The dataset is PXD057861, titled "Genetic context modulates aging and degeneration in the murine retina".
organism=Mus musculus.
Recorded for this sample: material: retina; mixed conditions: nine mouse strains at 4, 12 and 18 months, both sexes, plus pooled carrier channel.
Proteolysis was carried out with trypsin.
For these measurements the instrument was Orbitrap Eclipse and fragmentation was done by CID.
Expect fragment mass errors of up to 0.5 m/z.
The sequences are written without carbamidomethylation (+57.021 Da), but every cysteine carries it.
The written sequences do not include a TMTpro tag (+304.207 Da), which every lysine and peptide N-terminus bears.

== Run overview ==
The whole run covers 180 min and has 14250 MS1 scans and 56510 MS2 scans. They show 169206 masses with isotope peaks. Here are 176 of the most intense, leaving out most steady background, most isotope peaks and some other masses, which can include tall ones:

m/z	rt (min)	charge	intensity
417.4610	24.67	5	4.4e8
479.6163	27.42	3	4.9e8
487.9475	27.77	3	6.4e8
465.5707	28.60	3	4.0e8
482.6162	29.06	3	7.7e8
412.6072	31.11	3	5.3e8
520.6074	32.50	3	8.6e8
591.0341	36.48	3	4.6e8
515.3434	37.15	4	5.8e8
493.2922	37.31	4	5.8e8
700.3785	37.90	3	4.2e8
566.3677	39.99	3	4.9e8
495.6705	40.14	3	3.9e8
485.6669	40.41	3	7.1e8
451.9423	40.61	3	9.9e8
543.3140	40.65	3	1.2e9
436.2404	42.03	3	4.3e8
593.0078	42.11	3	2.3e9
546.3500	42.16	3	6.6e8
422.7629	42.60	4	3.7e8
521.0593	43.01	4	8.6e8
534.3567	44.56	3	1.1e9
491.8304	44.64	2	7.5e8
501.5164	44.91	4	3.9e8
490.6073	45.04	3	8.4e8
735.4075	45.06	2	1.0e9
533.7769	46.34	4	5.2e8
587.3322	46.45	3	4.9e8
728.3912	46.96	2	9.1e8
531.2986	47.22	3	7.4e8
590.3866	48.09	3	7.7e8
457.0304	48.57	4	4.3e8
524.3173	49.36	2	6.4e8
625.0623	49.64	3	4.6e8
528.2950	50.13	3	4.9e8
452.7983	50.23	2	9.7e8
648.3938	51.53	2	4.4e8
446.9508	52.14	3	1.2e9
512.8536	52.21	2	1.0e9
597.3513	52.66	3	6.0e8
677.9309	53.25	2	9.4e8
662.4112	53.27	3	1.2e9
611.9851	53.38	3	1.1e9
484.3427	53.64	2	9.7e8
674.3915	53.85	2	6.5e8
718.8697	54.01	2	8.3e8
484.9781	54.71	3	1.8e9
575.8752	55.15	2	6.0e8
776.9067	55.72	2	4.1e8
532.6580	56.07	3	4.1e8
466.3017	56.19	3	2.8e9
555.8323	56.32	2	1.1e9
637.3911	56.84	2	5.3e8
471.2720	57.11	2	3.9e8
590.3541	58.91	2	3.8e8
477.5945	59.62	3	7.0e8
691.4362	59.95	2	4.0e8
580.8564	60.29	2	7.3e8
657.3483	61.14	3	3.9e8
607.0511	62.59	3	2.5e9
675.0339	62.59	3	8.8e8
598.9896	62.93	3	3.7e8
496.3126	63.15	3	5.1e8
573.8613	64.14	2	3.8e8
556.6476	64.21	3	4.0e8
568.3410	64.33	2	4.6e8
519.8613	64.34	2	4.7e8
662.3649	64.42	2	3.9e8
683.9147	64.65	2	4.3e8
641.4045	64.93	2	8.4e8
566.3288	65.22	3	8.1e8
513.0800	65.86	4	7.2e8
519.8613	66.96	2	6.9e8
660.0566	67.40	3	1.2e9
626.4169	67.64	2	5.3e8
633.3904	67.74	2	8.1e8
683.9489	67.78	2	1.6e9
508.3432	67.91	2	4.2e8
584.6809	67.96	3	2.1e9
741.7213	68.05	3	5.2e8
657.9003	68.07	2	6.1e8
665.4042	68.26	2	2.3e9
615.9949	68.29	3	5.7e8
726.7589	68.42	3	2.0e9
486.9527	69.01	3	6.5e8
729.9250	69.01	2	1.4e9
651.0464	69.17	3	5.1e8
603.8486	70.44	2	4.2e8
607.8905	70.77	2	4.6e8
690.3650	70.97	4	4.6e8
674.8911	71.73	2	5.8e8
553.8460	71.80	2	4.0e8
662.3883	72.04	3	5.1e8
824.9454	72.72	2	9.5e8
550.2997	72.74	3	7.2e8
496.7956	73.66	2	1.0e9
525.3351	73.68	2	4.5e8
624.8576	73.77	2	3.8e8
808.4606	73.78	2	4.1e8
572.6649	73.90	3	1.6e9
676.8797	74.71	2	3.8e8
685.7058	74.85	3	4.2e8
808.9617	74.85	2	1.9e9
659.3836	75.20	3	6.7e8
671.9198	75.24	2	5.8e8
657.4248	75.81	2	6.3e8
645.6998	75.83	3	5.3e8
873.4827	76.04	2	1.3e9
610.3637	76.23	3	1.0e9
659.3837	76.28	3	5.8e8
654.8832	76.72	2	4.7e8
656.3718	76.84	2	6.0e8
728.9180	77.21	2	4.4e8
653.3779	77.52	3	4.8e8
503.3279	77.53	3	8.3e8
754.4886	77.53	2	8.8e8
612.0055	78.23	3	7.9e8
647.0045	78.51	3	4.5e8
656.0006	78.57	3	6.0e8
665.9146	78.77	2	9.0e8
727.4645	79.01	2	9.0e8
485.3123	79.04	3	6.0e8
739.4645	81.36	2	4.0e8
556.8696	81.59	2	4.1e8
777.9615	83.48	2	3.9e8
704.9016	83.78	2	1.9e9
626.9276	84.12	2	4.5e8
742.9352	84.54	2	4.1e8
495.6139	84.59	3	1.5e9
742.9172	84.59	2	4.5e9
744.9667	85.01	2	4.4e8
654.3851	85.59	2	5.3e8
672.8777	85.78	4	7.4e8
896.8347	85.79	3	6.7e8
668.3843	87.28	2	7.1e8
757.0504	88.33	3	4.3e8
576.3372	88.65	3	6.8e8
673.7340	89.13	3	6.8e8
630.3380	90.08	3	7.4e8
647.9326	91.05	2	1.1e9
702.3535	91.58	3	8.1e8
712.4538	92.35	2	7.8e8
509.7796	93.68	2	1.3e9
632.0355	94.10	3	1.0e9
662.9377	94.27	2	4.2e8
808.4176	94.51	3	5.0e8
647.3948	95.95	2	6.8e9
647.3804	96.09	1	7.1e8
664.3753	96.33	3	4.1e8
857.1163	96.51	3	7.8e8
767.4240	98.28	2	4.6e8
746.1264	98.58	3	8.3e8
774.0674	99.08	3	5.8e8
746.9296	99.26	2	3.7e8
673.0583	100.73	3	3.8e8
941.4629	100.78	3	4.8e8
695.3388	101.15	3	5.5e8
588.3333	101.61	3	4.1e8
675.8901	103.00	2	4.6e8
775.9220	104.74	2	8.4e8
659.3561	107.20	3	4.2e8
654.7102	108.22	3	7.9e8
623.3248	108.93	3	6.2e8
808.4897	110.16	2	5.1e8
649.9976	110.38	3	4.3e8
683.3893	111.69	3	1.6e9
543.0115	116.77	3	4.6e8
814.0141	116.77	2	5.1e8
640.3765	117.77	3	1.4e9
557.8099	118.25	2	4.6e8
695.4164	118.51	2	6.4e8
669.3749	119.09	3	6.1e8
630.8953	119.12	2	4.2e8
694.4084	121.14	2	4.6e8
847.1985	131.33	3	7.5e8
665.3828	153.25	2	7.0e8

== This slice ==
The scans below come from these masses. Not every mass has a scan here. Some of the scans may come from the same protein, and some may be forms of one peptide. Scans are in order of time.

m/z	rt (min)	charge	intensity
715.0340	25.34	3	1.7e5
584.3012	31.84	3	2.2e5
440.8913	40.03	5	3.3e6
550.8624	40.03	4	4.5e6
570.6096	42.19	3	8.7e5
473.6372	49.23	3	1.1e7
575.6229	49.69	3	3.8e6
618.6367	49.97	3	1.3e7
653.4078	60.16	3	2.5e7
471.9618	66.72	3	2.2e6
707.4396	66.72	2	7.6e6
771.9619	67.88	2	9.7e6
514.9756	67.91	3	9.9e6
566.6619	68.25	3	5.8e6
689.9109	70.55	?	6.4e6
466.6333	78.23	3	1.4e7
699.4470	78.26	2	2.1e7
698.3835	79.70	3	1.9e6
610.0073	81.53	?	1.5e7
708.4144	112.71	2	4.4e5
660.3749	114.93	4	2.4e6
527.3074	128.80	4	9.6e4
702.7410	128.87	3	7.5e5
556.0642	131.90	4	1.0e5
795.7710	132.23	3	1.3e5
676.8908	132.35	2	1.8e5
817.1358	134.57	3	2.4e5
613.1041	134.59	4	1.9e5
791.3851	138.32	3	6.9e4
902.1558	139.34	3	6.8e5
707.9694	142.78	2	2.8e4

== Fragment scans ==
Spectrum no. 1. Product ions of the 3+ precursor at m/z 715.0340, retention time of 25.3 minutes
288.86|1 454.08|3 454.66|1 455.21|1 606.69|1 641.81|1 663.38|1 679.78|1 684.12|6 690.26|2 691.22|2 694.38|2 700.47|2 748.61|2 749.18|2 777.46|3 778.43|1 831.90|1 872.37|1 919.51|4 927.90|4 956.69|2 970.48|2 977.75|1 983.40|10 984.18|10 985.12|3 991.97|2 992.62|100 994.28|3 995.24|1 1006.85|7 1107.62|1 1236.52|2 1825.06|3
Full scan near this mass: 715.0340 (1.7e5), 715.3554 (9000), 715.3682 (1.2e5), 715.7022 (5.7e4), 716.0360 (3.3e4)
Peak annotations:
y5++ 454.08
y9++ 684.12
y10++ 748.61
b5 777.46
b9 1236.52
b12++ 927.90
b5 M+1 778.43
Likeliest peptide: GGQTESNEEGKENR
Posterior probability: 0.85

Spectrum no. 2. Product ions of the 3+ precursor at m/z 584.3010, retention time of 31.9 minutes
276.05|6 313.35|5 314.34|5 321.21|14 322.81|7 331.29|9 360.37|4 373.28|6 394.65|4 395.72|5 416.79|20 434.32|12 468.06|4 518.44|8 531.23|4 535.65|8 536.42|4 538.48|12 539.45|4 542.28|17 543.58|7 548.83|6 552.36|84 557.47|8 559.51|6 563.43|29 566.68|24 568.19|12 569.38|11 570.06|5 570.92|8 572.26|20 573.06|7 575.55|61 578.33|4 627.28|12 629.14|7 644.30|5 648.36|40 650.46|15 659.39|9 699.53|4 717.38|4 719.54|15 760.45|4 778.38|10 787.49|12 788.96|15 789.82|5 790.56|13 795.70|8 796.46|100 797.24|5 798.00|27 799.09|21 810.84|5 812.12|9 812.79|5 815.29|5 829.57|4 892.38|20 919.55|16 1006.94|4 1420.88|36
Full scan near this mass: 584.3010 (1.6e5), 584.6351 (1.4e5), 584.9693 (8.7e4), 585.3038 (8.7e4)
Peak annotations:
y2 331.29
y5++ 322.81
y6++ 373.28
y7++ 416.79
y8+++ 321.21
y10++ 552.36
y12++ 659.39
b1 434.32
b3 648.36
b4 719.54
b5 790.56
b6 919.55
b11 1420.88
b12++ 788.96
y2-H2O 313.35
y5-NH3 627.28
y12-H2O++ 650.46
Likeliest peptide: EVDAAESTPTDRR
Posterior probability: 0.99

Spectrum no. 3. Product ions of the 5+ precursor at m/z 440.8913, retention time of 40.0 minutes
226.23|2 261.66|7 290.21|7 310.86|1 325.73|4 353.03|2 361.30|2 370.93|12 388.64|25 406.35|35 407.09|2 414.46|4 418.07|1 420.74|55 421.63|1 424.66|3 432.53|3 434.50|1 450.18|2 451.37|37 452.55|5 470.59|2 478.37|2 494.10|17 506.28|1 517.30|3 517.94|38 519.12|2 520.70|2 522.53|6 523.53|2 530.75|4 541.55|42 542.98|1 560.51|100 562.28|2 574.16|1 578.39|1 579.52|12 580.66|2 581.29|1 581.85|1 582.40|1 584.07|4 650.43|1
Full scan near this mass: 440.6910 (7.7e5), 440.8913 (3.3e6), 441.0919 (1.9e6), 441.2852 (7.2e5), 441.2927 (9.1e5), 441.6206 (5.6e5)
Peak annotations:
y1 451.37
y2 522.53
y3 579.52
y7++ 432.53
b6+++ 494.10
b7+++ 517.94
b8+++ 541.55
b9+++ 560.51
y6-NH3++ 388.64
y1 M+1 452.55
y2 M+1 523.53
y3 M+1 580.66
Likeliest peptide: AKKPAAAAGAK
Posterior probability: 0.99

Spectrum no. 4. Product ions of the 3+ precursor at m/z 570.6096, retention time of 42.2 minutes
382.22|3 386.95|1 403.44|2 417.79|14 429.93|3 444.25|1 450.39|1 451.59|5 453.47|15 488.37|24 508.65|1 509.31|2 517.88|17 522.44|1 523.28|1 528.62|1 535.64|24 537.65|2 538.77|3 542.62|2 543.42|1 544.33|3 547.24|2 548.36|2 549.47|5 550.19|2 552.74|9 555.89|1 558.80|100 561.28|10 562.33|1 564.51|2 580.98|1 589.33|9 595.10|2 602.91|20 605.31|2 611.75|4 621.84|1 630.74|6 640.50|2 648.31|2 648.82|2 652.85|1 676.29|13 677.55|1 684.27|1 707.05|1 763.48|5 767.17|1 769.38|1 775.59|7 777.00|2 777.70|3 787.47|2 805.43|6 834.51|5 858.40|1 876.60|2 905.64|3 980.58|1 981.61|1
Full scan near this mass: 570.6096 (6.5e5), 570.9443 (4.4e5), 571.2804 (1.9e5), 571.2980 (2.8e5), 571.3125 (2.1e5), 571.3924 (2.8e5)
Peak annotations:
y4 488.37
y5 589.33
y6 676.29
y7 805.43
y7++ 403.44
b2 549.47
b4 763.48
b5 834.51
b5++ 417.79
b6 905.64
b6++ 453.47
b7++ 517.88
b8++ 561.28
y7-H2O 787.47
y8-H2O++ 429.93
b9-H2O++ 602.91
Likeliest peptide: DEVDAAESTPTDR
Posterior probability: 0.99

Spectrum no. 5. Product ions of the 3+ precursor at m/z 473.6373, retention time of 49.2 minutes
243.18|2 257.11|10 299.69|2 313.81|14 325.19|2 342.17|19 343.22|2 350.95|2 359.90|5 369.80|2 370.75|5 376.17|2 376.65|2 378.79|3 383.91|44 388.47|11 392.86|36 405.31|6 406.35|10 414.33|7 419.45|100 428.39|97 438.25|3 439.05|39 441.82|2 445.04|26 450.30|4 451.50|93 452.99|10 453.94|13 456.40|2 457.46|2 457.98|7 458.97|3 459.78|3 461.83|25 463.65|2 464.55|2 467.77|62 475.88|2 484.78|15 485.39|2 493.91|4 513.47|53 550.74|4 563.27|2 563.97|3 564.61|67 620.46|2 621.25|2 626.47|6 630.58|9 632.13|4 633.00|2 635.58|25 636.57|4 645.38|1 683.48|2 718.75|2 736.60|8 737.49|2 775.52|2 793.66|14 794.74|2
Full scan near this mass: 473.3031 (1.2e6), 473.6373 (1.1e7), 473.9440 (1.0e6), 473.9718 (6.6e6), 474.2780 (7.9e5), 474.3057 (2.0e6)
Peak annotations:
y1 451.50
y2 564.61
y3 635.58
y4 736.60
y5 793.66
y6++ 453.94
b2 513.47
b3 626.47
b3++ 313.81
b4++ 342.17
b5++ 392.86
b6++ 428.39
b7++ 484.78
y5-H2O++ 388.47
y6-H2O++ 445.04
b5-H2O++ 383.91
b6-H2O++ 419.45
precursor-H2O+++ 467.77
y3 M+1 636.57
y4 M+1 737.49
y5 M+1 794.74
Likeliest peptide: AHLGTALK
Posterior probability: 0.99

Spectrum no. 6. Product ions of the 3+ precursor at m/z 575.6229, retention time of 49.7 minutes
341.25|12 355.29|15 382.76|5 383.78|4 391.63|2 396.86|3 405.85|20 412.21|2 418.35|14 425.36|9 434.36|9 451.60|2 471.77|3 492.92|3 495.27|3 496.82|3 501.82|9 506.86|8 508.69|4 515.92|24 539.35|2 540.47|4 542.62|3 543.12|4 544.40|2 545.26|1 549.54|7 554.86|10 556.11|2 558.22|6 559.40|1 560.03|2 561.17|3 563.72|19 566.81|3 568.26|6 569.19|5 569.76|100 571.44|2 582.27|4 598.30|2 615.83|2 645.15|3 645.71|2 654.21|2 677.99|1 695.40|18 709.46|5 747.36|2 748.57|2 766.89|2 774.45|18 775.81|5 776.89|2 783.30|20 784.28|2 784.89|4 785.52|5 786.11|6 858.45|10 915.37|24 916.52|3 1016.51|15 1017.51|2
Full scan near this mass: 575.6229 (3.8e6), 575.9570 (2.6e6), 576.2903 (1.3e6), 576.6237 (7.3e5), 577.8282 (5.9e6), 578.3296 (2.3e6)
Peak annotations:
y3 495.27
y4 582.27
y5 695.40
y6 858.45
y7 915.37
y8 1016.51
y8++ 508.69
b1 418.35
b4 709.46
b4++ 355.29
b5++ 405.85
b6++ 434.36
b7++ 515.92
b6-H2O++ 425.36
b7-H2O++ 506.86
precursor-H2O+++ 569.76
y7 M+1 916.52
y8 M+1 1017.51
Likeliest peptide: LPGHTGYLSCCR
Posterior probability: 0.99

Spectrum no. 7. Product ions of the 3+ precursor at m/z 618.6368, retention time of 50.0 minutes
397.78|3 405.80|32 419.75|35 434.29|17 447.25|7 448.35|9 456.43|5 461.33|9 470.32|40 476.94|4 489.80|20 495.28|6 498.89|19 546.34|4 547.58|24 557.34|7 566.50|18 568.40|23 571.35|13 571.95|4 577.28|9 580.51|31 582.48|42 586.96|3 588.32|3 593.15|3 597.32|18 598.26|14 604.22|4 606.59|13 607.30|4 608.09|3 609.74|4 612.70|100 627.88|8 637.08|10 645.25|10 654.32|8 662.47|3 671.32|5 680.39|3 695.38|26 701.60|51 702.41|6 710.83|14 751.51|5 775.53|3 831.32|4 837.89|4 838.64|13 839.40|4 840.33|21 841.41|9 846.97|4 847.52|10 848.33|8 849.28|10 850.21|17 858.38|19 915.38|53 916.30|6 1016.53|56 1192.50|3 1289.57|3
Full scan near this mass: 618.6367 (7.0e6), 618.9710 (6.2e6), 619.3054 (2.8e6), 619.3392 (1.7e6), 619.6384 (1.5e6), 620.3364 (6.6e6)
Against scan 6, this peptide measures about 129.04 Da heavier. Recurring here: that scan's y3, y4, y5, y6, y7 and y8. Shifted by that mass, divided by the ion's charge: scan 6's b1 to 547.58 (b2 here), b4 to 838.64 (b5 here), b4++ to 419.75 (b5++ here), b5++ to 470.32 (b6++ here), b6++ to 498.89 (b7++ here).
Peak annotations:
y3 495.28
y4 582.48
y5 695.38
y6 858.38
y7 915.38
y8 1016.53
y9++ 577.28
y11++ 654.32
y12++ 710.83
b1 434.29
b2 547.58
b4 701.60
b5 838.64
b5++ 419.75
b6++ 470.32
b7++ 498.89
b8++ 580.51
b9++ 637.08
b10++ 680.39
y9-H2O++ 568.40
b6-H2O++ 461.33
b7-H2O++ 489.80
b8-H2O++ 571.35
b11-H2O++ 751.51
b12++ or y6-H2O 840.33
precursor-H2O+++ 612.70
b4 M+1 702.41
y7 M+1 916.30
Likeliest peptide: ELPGHTGYLSCCR
Posterior probability: 0.99

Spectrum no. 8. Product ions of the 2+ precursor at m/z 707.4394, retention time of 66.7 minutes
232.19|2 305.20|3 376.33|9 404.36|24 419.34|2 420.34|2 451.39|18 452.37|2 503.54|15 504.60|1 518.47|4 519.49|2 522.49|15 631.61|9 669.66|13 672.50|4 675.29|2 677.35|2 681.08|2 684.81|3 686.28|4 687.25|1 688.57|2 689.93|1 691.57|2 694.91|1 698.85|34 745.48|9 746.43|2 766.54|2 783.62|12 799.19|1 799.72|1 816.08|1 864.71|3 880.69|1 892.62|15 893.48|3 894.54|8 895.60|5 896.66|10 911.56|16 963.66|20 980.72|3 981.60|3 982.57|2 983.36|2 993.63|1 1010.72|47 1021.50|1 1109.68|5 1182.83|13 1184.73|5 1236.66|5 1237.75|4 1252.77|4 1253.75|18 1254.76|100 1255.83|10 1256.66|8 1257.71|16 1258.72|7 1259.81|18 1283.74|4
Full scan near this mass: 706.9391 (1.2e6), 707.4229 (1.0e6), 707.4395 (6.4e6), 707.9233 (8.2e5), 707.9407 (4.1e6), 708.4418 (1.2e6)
Peak annotations:
y1 451.39
y2 522.49
y3 669.66
y4 783.62
y5 911.56
y6 1010.72
b1 404.36
b2 503.54
b3 631.61
b4 745.48
b5 892.62
b6 963.66
y5-NH3 894.54
a1 376.33
a5 864.71
precursor-H2O++ 698.85
y1 M+1 452.37
b2 M+1 504.60
b4 M+1 746.43
b5 M+1 893.48
y5-NH3 M+1 895.60
Likeliest peptide: VVQNFAK
Posterior probability: 0.99

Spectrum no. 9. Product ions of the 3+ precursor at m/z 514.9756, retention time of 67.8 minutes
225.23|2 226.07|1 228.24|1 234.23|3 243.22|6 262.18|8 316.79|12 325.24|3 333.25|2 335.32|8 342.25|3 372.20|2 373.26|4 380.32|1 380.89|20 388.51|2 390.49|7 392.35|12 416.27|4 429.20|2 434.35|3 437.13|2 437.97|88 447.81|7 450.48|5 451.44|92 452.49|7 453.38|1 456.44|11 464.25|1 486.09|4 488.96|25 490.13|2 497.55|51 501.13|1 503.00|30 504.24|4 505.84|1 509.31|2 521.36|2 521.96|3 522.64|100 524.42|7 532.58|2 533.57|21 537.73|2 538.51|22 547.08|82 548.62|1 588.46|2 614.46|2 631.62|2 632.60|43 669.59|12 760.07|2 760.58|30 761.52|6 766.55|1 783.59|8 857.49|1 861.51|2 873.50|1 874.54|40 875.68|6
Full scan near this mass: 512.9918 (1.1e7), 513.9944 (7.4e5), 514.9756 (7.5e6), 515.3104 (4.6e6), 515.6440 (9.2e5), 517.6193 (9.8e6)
Against scan 8, this peptide measures about 129.04 Da heavier. Shared peaks include that scan's y1, y2, y3 and y4. Shifted by that mass: scan 8's b1 to 533.57 (b2 here), b2 to 632.60 (b3 here), b3 to 760.58 (b4 here), b4 to 874.54 (b5 here).
Peak annotations:
y1 451.44
y2 522.64
y2++ 262.18
y3 669.59
y3++ 335.32
y4 783.59
y4++ 392.35
y5++ 456.44
b1 434.35
b2 533.57
b3 632.60
b3++ 316.79
b4 760.58
b4++ 380.89
b5 874.54
b5++ 437.97
b7++ 547.08
y1 M+1 452.49
b4 M+1 761.52
b5 M+1 875.68
Likeliest peptide: EVVQNFAK
Posterior probability: 0.99

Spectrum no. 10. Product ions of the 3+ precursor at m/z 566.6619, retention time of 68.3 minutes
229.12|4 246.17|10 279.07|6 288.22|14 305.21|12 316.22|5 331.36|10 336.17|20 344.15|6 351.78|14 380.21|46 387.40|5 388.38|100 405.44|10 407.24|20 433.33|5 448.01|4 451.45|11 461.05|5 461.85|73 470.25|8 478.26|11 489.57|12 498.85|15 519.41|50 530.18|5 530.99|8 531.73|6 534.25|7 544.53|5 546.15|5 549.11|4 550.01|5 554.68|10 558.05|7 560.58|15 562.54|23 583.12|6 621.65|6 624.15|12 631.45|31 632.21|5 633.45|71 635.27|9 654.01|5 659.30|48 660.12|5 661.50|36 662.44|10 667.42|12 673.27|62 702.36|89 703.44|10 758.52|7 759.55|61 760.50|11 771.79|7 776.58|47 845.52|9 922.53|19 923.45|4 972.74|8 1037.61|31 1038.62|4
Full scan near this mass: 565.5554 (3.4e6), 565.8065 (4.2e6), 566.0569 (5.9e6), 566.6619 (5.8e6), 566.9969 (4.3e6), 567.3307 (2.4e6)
Peak annotations:
y1 451.45
y2 562.54
y3 661.50
y3++ 331.36
y4 776.58
y5++ 470.25
y6++ 498.85
b2 489.57
b4 631.45
b5 702.36
b5++ 351.78
b6 759.55
b6++ 380.21
b7 922.53
b7++ 461.85
b8 1037.61
b8++ 519.41
y1-H2O 433.33
y2-H2O 544.53
y4-H2O 758.52
y3 M+1 662.44
b5 M+1 703.44
b6 M+1 760.50
b7 M+1 923.45
b8 M+1 1038.62
Likeliest peptide: ALAAAGYDVE[Dehydrated]K
Posterior probability: 0.90

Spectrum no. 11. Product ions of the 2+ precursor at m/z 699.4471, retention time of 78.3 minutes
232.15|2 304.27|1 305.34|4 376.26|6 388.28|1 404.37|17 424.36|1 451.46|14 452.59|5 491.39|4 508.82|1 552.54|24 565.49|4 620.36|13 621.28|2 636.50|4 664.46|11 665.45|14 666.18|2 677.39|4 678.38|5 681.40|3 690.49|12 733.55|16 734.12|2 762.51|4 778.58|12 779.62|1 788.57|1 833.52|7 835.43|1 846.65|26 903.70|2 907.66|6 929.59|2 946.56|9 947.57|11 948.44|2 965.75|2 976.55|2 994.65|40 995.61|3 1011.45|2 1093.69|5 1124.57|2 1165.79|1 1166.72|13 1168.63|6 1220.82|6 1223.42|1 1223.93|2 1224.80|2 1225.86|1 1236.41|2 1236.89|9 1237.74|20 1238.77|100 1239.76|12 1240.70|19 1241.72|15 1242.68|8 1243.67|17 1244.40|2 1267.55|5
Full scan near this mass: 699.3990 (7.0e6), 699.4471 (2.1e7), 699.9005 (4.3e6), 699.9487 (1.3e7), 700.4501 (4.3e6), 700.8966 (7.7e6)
Peak annotations:
y1 451.46
y2 552.54
y3 665.45
y4 778.58
y5 907.66
y6 994.65
b1 404.37
b2 491.39
b3 620.36
b4 733.55
b5 846.65
b6 947.57
b6-H2O 929.59
a1 376.26
precursor-H2O++ 690.49
y1 M+1 452.59
b3 M+1 621.28
y4 M+1 779.62
b6 M+1 948.44
y6 M+1 995.61
Likeliest peptide: VSELITK
Posterior probability: 0.99

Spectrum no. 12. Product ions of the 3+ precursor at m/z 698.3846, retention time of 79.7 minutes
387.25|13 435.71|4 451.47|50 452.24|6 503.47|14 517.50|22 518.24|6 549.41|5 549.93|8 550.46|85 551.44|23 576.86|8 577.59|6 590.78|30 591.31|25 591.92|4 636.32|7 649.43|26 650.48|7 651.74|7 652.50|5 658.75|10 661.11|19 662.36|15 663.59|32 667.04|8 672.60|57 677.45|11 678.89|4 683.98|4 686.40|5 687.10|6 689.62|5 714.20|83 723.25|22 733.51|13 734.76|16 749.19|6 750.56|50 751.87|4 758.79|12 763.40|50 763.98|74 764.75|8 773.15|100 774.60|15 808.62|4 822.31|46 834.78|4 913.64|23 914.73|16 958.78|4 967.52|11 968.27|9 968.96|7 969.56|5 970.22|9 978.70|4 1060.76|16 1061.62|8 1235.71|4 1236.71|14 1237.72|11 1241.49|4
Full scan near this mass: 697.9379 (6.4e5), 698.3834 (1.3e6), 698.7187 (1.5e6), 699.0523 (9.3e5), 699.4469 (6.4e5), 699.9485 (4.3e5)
Peak annotations:
y1 451.47
y2 550.46
y3 649.43
y4 750.56
y5 913.64
y6 1060.76
y8++ 661.11
b3 636.32
b4++ 387.25
b6++ 517.50
b7++ 590.78
b8++ 672.60
b9++ 723.25
b11++ 822.31
y4-NH3 733.51
b8-H2O++ 663.59
b9-H2O++ 714.20
b10-H2O++ 763.40
y2 M+1 551.44
y3 M+1 650.48
y5 M+1 914.73
y6 M+1 1061.62
Likeliest peptide: AMEHPYFYTVVK
Posterior probability: 0.99

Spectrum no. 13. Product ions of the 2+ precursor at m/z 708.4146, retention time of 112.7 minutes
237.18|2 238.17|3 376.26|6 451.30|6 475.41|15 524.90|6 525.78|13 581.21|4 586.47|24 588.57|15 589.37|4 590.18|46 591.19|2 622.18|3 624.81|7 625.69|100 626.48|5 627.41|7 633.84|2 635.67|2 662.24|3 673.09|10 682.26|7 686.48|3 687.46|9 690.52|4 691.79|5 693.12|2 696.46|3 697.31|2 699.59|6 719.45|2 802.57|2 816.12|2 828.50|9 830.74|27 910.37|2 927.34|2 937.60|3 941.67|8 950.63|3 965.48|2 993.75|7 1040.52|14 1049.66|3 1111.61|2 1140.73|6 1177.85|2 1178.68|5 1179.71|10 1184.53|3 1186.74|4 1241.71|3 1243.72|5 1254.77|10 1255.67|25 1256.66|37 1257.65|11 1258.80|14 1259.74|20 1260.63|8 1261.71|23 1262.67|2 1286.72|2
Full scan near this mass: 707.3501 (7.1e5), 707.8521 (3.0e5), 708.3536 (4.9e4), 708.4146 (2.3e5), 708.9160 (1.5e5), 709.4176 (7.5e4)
Peak annotations:
y4 586.47
y6 828.50
y7 941.67
b1 376.26
b2 475.41
b3 588.57
b5 830.74
b6 993.75
b7 1140.73
b8 1241.71
precursor-H2O++ 699.59
Likeliest peptide: AVILEYFTR
Posterior probability: 0.99

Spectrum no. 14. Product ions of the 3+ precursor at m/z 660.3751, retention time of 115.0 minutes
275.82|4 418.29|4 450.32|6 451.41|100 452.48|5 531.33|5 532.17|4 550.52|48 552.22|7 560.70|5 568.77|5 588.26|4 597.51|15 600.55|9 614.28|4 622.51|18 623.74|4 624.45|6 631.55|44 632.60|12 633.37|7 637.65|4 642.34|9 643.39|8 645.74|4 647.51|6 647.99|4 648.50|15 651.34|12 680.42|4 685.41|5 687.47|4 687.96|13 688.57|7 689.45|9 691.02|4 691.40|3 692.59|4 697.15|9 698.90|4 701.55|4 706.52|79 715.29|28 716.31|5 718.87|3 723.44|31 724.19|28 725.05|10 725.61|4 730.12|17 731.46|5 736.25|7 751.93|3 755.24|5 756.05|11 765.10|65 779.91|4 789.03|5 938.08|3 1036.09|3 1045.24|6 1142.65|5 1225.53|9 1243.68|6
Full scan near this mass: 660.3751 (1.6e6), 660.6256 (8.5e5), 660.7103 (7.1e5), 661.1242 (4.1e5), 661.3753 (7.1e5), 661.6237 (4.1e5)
Peak annotations:
y1 451.41
y2 550.52
y2++ 275.82
y8++ 651.34
b1 418.29
b2 531.33
b7 1142.65
b8 1243.68
b8++ 622.51
b9++ 715.29
b10++ 765.10
y8-H2O++ 642.34
b9-H2O++ 706.52
b10-H2O++ 756.05
y1 M+1 452.48
Likeliest peptide: IIFYGDETWVK
Posterior probability: 0.99

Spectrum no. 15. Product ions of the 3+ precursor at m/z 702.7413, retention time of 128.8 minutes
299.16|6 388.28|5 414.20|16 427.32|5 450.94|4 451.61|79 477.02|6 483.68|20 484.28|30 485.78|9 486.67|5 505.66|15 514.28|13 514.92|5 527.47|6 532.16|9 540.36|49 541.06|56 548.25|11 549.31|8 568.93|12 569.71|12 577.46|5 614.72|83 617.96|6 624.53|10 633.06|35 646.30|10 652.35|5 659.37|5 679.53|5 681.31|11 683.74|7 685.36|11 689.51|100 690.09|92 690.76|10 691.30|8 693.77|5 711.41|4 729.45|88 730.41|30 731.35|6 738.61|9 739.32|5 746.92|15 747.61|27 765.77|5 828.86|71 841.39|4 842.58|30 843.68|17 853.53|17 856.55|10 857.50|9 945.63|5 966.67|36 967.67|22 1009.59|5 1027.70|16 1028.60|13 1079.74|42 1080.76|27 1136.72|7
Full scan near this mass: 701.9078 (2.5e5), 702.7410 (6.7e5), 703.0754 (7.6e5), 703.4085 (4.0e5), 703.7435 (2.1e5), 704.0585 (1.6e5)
Peak annotations:
y1 451.61
y3 729.45
y4 842.58
y6 1027.70
y6++ 514.28
b3 652.35
b5 853.53
b6 966.67
b7 1079.74
b7++ 540.36
b8 1136.72
b8++ 568.93
b9++ 633.06
b10++ 689.51
b11++ 746.92
b12++ 828.86
a3 624.53
y3 M+1 730.41
y4 M+1 843.68
b6 M+1 967.67
y6 M+1 1028.60
b7 M+1 1080.76
Likeliest peptide: SIFSNLIGQLDYK
Posterior probability: 0.99

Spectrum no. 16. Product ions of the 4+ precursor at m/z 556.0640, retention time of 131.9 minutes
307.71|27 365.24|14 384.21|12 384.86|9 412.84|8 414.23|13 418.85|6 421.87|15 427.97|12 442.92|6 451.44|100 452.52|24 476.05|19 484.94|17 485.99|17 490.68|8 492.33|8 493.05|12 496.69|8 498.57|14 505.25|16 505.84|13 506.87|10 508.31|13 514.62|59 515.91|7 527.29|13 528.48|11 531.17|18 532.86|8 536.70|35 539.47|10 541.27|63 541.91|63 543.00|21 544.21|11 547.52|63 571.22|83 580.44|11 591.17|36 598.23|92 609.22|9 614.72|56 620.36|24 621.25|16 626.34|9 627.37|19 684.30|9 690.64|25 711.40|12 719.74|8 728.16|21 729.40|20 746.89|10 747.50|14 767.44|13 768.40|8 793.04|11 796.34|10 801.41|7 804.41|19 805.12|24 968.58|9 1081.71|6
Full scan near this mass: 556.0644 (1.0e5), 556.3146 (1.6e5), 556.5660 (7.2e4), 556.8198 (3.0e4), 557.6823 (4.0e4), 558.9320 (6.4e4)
Against scan 15, the neutral mass is about 115.02 Da heavier. Shared peaks include scan 15's y1 and y6++. Moved by the same mass, divided by the ion's charge: scan 15's b3 to 767.44 (b4 here), b5 to 968.58 (b6 here), b6 to 1081.71 (b7 here), b7++ to 598.23 (b8++ here), b8++ to 626.34 (b9++ here).
Peak annotations:
y1 451.44
y2 614.72
y4++ 421.87
y6++ 514.62
y7++ 571.22
y8++ 627.37
y9++ 684.30
y10++ 728.16
y11++ 801.41
b3 620.36
b4 767.44
b6 968.58
b7 1081.71
b7++ 541.27
b8++ 598.23
b9++ 626.34
b10++ 690.64
b11++ 746.89
b12++ 804.41
y3-H2O 711.40
y1 M+1 452.52
Likeliest peptide: DSIFSNLIGQLDYK
Posterior probability: 0.99

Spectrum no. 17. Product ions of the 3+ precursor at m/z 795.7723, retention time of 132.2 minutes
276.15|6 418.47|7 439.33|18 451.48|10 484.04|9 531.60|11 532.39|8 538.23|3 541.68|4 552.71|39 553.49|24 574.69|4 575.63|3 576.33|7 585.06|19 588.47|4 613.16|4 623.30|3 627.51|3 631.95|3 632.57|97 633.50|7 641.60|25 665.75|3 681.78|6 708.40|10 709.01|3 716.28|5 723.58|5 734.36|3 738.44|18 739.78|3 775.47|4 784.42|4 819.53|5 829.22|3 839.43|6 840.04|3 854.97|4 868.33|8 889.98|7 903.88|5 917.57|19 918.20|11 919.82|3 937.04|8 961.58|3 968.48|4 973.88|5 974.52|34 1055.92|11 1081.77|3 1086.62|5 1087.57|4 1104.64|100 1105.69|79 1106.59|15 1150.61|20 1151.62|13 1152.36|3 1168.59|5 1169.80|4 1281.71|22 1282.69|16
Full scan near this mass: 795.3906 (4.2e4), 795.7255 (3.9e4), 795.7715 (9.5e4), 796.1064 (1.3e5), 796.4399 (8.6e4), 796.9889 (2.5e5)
Peak annotations:
y2 276.15
y3 439.33
y6 708.40
y10 1104.64
b1 418.47
b2 531.60
b3 588.47
b6 819.53
b7++ 484.04
b8 1081.77
b9 1168.59
b9++ 585.06
b10 1281.71
b10++ 641.60
b15++ 868.33
b16++ 917.57
b17++ 974.52
b18++ 1055.92
b9-H2O 1150.61
b10-H2O++ 632.57
y10++ or y4 552.71
y10 M+1 1105.69
b9-H2O M+1 1151.62
b10 M+1 1282.69
Likeliest peptide: IIGSSGFDSIPADLGVLYTR
Posterior probability: 0.99

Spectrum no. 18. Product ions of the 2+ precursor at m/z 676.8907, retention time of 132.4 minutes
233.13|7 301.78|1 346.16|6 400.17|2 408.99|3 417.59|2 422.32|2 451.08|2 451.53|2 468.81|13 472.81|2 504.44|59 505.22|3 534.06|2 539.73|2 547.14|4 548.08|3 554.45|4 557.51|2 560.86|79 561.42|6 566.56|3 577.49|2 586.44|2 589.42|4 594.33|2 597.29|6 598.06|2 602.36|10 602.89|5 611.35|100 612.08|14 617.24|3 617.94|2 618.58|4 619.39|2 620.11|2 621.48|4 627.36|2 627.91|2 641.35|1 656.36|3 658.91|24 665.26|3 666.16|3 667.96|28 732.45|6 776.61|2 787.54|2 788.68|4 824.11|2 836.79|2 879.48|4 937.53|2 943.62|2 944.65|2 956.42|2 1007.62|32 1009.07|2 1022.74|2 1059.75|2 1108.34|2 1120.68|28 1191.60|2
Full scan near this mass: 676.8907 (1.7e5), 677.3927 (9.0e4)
Peak annotations:
y2 233.13
y3 346.16
y6 621.48
b4 732.45
b5 879.48
b7 1007.62
b8 1120.68
precursor-H2O++ 667.96
Likeliest peptide: AELNFGAITL
Posterior probability: 0.99

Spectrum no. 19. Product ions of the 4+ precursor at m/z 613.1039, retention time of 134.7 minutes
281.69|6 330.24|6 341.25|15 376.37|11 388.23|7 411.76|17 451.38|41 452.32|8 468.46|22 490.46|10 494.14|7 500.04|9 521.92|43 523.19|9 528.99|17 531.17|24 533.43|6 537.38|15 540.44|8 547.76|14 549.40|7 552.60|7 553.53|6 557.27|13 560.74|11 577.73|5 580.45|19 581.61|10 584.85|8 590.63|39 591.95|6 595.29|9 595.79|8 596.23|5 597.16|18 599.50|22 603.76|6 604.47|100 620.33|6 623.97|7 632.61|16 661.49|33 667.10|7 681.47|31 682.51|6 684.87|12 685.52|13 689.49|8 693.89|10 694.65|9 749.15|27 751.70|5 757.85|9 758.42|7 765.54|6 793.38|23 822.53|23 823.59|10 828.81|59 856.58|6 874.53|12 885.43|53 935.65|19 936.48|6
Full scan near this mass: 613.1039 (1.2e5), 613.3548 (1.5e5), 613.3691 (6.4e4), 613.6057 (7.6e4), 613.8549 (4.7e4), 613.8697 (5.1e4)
Peak annotations:
y1 451.38
y2 580.45
y3 681.47
y10++ 693.89
y11++ 757.85
b2 533.43
b5 822.53
b6 935.65
b8++ 597.16
b9++ 632.61
b13++ 828.81
y11-H2O++ 749.15
a1 376.37
y7++ or y12-H2O+++ 537.38
y14++ or b14++ 885.43
y1 M+1 452.32
y3 M+1 682.51
b5 M+1 823.59
b6 M+1 936.48
Likeliest peptide: VEFAALQEALAHALTEK
Posterior probability: 0.99

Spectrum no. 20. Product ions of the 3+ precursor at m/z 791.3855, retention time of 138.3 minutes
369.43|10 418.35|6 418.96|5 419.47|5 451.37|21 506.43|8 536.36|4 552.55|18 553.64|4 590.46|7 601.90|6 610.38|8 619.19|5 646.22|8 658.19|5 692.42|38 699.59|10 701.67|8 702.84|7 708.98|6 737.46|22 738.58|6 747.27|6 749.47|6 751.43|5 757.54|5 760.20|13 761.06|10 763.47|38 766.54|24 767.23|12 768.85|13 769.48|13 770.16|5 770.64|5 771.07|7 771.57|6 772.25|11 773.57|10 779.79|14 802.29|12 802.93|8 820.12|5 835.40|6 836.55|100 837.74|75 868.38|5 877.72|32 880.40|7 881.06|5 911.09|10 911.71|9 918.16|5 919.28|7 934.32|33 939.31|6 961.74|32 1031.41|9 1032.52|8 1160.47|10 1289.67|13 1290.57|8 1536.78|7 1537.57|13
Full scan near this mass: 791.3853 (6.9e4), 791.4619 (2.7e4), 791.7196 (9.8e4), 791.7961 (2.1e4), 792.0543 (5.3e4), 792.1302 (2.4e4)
Peak annotations:
y4 506.43
y5 619.19
y6 766.54
y7 880.40
y13 1536.78
b1 418.35
b3 590.46
b4 737.46
b4++ 369.43
b5 836.55
b9++ 610.38
b13++ 877.72
b14++ 934.32
b4 M+1 738.58
Likeliest peptide: ITAFVPNDGCLNFIEEND
Posterior probability: 0.90

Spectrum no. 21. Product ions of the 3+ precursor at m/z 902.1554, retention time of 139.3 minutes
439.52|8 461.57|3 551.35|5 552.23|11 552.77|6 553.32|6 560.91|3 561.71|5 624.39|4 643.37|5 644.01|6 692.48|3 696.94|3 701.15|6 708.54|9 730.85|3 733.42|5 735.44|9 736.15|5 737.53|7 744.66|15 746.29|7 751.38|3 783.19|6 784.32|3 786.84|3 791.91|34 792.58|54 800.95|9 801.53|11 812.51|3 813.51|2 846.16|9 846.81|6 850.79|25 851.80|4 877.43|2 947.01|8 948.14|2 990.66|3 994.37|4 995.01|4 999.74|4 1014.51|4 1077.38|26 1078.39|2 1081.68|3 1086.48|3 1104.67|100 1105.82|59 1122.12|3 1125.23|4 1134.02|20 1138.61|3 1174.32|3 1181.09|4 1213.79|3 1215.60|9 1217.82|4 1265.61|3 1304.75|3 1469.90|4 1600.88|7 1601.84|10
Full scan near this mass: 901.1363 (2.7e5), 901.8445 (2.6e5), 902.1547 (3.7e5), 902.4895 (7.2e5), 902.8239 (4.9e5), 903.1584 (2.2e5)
Relative to scan 17, the neutral mass is about 319.15 Da heavier. Recurring here: scan 17's y6 and y10. Shifted by that mass, divided by the ion's charge: scan 17's b1 to 737.53 (b4 here), b2 to 850.79 (b5 here), b6 to 1138.61 (b9 here), b9++ to 744.66 (b12++ here), b10 to 1600.88 (b13 here).
Peak annotations:
y4 552.23
y6 708.54
y10 1104.67
y11 1217.82
y12 1304.75
y15++ 812.51
b2 461.57
b3 624.39
b4 737.53
b5 850.79
b8 1081.68
b9 1138.61
b12++ 744.66
b13 1600.88
b13++ 800.95
b19++ 1077.38
b20++ 1134.02
b21++ 1215.60
b12-H2O 1469.90
b12-H2O++ 735.44
b13-H2O++ 791.91
b5 M+1 851.80
y10 M+1 1105.82
Likeliest peptide: GVYIIGSSGFDSIPADLGVLYTR
Posterior probability: 0.99

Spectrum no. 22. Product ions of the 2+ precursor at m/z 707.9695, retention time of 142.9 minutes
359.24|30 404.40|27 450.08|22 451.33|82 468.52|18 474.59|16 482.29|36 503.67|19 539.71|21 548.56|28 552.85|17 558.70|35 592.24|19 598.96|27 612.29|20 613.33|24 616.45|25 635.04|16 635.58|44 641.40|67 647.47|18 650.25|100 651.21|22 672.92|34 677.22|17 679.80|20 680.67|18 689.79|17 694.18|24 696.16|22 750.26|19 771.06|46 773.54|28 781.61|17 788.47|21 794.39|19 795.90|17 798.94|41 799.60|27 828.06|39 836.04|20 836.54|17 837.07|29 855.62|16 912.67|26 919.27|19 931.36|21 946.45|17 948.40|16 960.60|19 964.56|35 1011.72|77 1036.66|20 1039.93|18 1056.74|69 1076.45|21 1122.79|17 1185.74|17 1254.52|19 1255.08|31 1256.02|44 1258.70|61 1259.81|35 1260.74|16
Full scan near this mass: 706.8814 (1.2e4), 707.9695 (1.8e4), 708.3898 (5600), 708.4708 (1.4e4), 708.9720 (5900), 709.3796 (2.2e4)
Peak annotations:
y3 359.24
y7 799.60
y8 912.67
y9 1011.72
b1 404.40
b3 616.45
b7 1056.74
y7-H2O 781.61
Likeliest peptide: VVIVLIDALR
Posterior probability: 0.80
Alternatives: VVLVLIDALR [0.10]
The sequence fits with Ile and with Leu.

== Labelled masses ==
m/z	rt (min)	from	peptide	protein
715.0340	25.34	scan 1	GGQTESNEEGKENR	Ubap2l
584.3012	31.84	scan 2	EVDAAESTPTDRR	Epb41l3
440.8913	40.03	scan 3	AKKPAAAAGAK	H1-4 (or a close relative)
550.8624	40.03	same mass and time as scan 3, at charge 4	AKKPAAAAGAK	H1-4 (or a close relative)
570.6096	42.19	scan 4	DEVDAAESTPTDR	Epb41l3
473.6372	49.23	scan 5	AHLGTALK	Rps23
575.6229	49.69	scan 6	LPGHTGYLSCCR	Gnb4 (or a close relative)
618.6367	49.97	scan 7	ELPGHTGYLSCCR	Gnb4 (or a close relative)
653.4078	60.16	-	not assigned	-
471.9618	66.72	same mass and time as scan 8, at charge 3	VVQNFAK	Cotl1
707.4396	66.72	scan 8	VVQNFAK	Cotl1
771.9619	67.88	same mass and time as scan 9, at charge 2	EVVQNFAK	Cotl1
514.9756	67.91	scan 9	EVVQNFAK	Cotl1
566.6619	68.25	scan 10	ALAAAGYDVE[Dehydrated]K	H1-4 (or a close relative)
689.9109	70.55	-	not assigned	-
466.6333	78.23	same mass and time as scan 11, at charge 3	VSELITK	H1-4 (or a close relative)
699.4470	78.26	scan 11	VSELITK	H1-4 (or a close relative)
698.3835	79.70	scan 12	AMEHPYFYTVVK	Csnk2a1
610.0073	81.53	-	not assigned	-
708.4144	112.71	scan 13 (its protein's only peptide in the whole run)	AVILEYFTR	Pop4 (rests on one peptide)
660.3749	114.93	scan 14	IIFYGDETWVK	Pigg
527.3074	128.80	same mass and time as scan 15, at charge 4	SIFSNLIGQLDYK	Hadha
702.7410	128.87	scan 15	SIFSNLIGQLDYK	Hadha
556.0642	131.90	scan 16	DSIFSNLIGQLDYK	Hadha
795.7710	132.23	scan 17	IIGSSGFDSIPADLGVLYTR	Sccpdh
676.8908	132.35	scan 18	AELNFGAITL	Asl
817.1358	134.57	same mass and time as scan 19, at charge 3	VEFAALQEALAHALTEK	Numa1
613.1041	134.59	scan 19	VEFAALQEALAHALTEK	Numa1
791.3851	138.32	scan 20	ITAFVPNDGCLNFIEEND	Rps23
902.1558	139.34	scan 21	GVYIIGSSGFDSIPADLGVLYTR	Sccpdh
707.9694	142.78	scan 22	VVIVLIDALR (I or L uncertain)	Pigg

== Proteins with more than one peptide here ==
- Scans 2 and 4: 2 peptides of Band 4.1-like protein 3 (Epb41l3, Q9WV92). These scans cover residues 717-730 of its 929 residues.
- Scans 3, 10 and 11: 3 peptides of Histone H1.4 (H1-4, P43274). These scans cover residues 40-46, 65-75 and 158-168 of its 219 residues. Each could also come from a close relative.
- Scans 5 and 20: 2 peptides of Small ribosomal subunit protein uS12 (Rps23, P62267). These scans cover residues 30-37 and 81-98 of its 143 residues.
- Scans 6 and 7: 2 peptides of Guanine nucleotide-binding protein subunit beta-4 (Gnb4, P29387). These scans cover residues 138-150 of its 340 residues. Each could also come from a close relative.
- Scans 8 and 9: 2 peptides of Coactosin-like protein (Cotl1, Q9CQI6). These scans cover residues 103-110 of its 142 residues.
- Scans 14 and 22: 2 peptides of Phosphatidylinositol glycan anchor biosynthesis, class G (Pigg, D3Z3Y1). These scans cover residues 68-77 and 158-168 of its 983 residues.
- Scans 15 and 16: 2 peptides of Trifunctional enzyme subunit alpha, mitochondrial (Hadha, Q8BMS1). These scans cover residues 423-436 of its 763 residues.
- Scans 17 and 21: 2 peptides of Saccharopine dehydrogenase-like oxidoreductase (Sccpdh, Q8R127). These scans cover residues 145-167 of its 429 residues.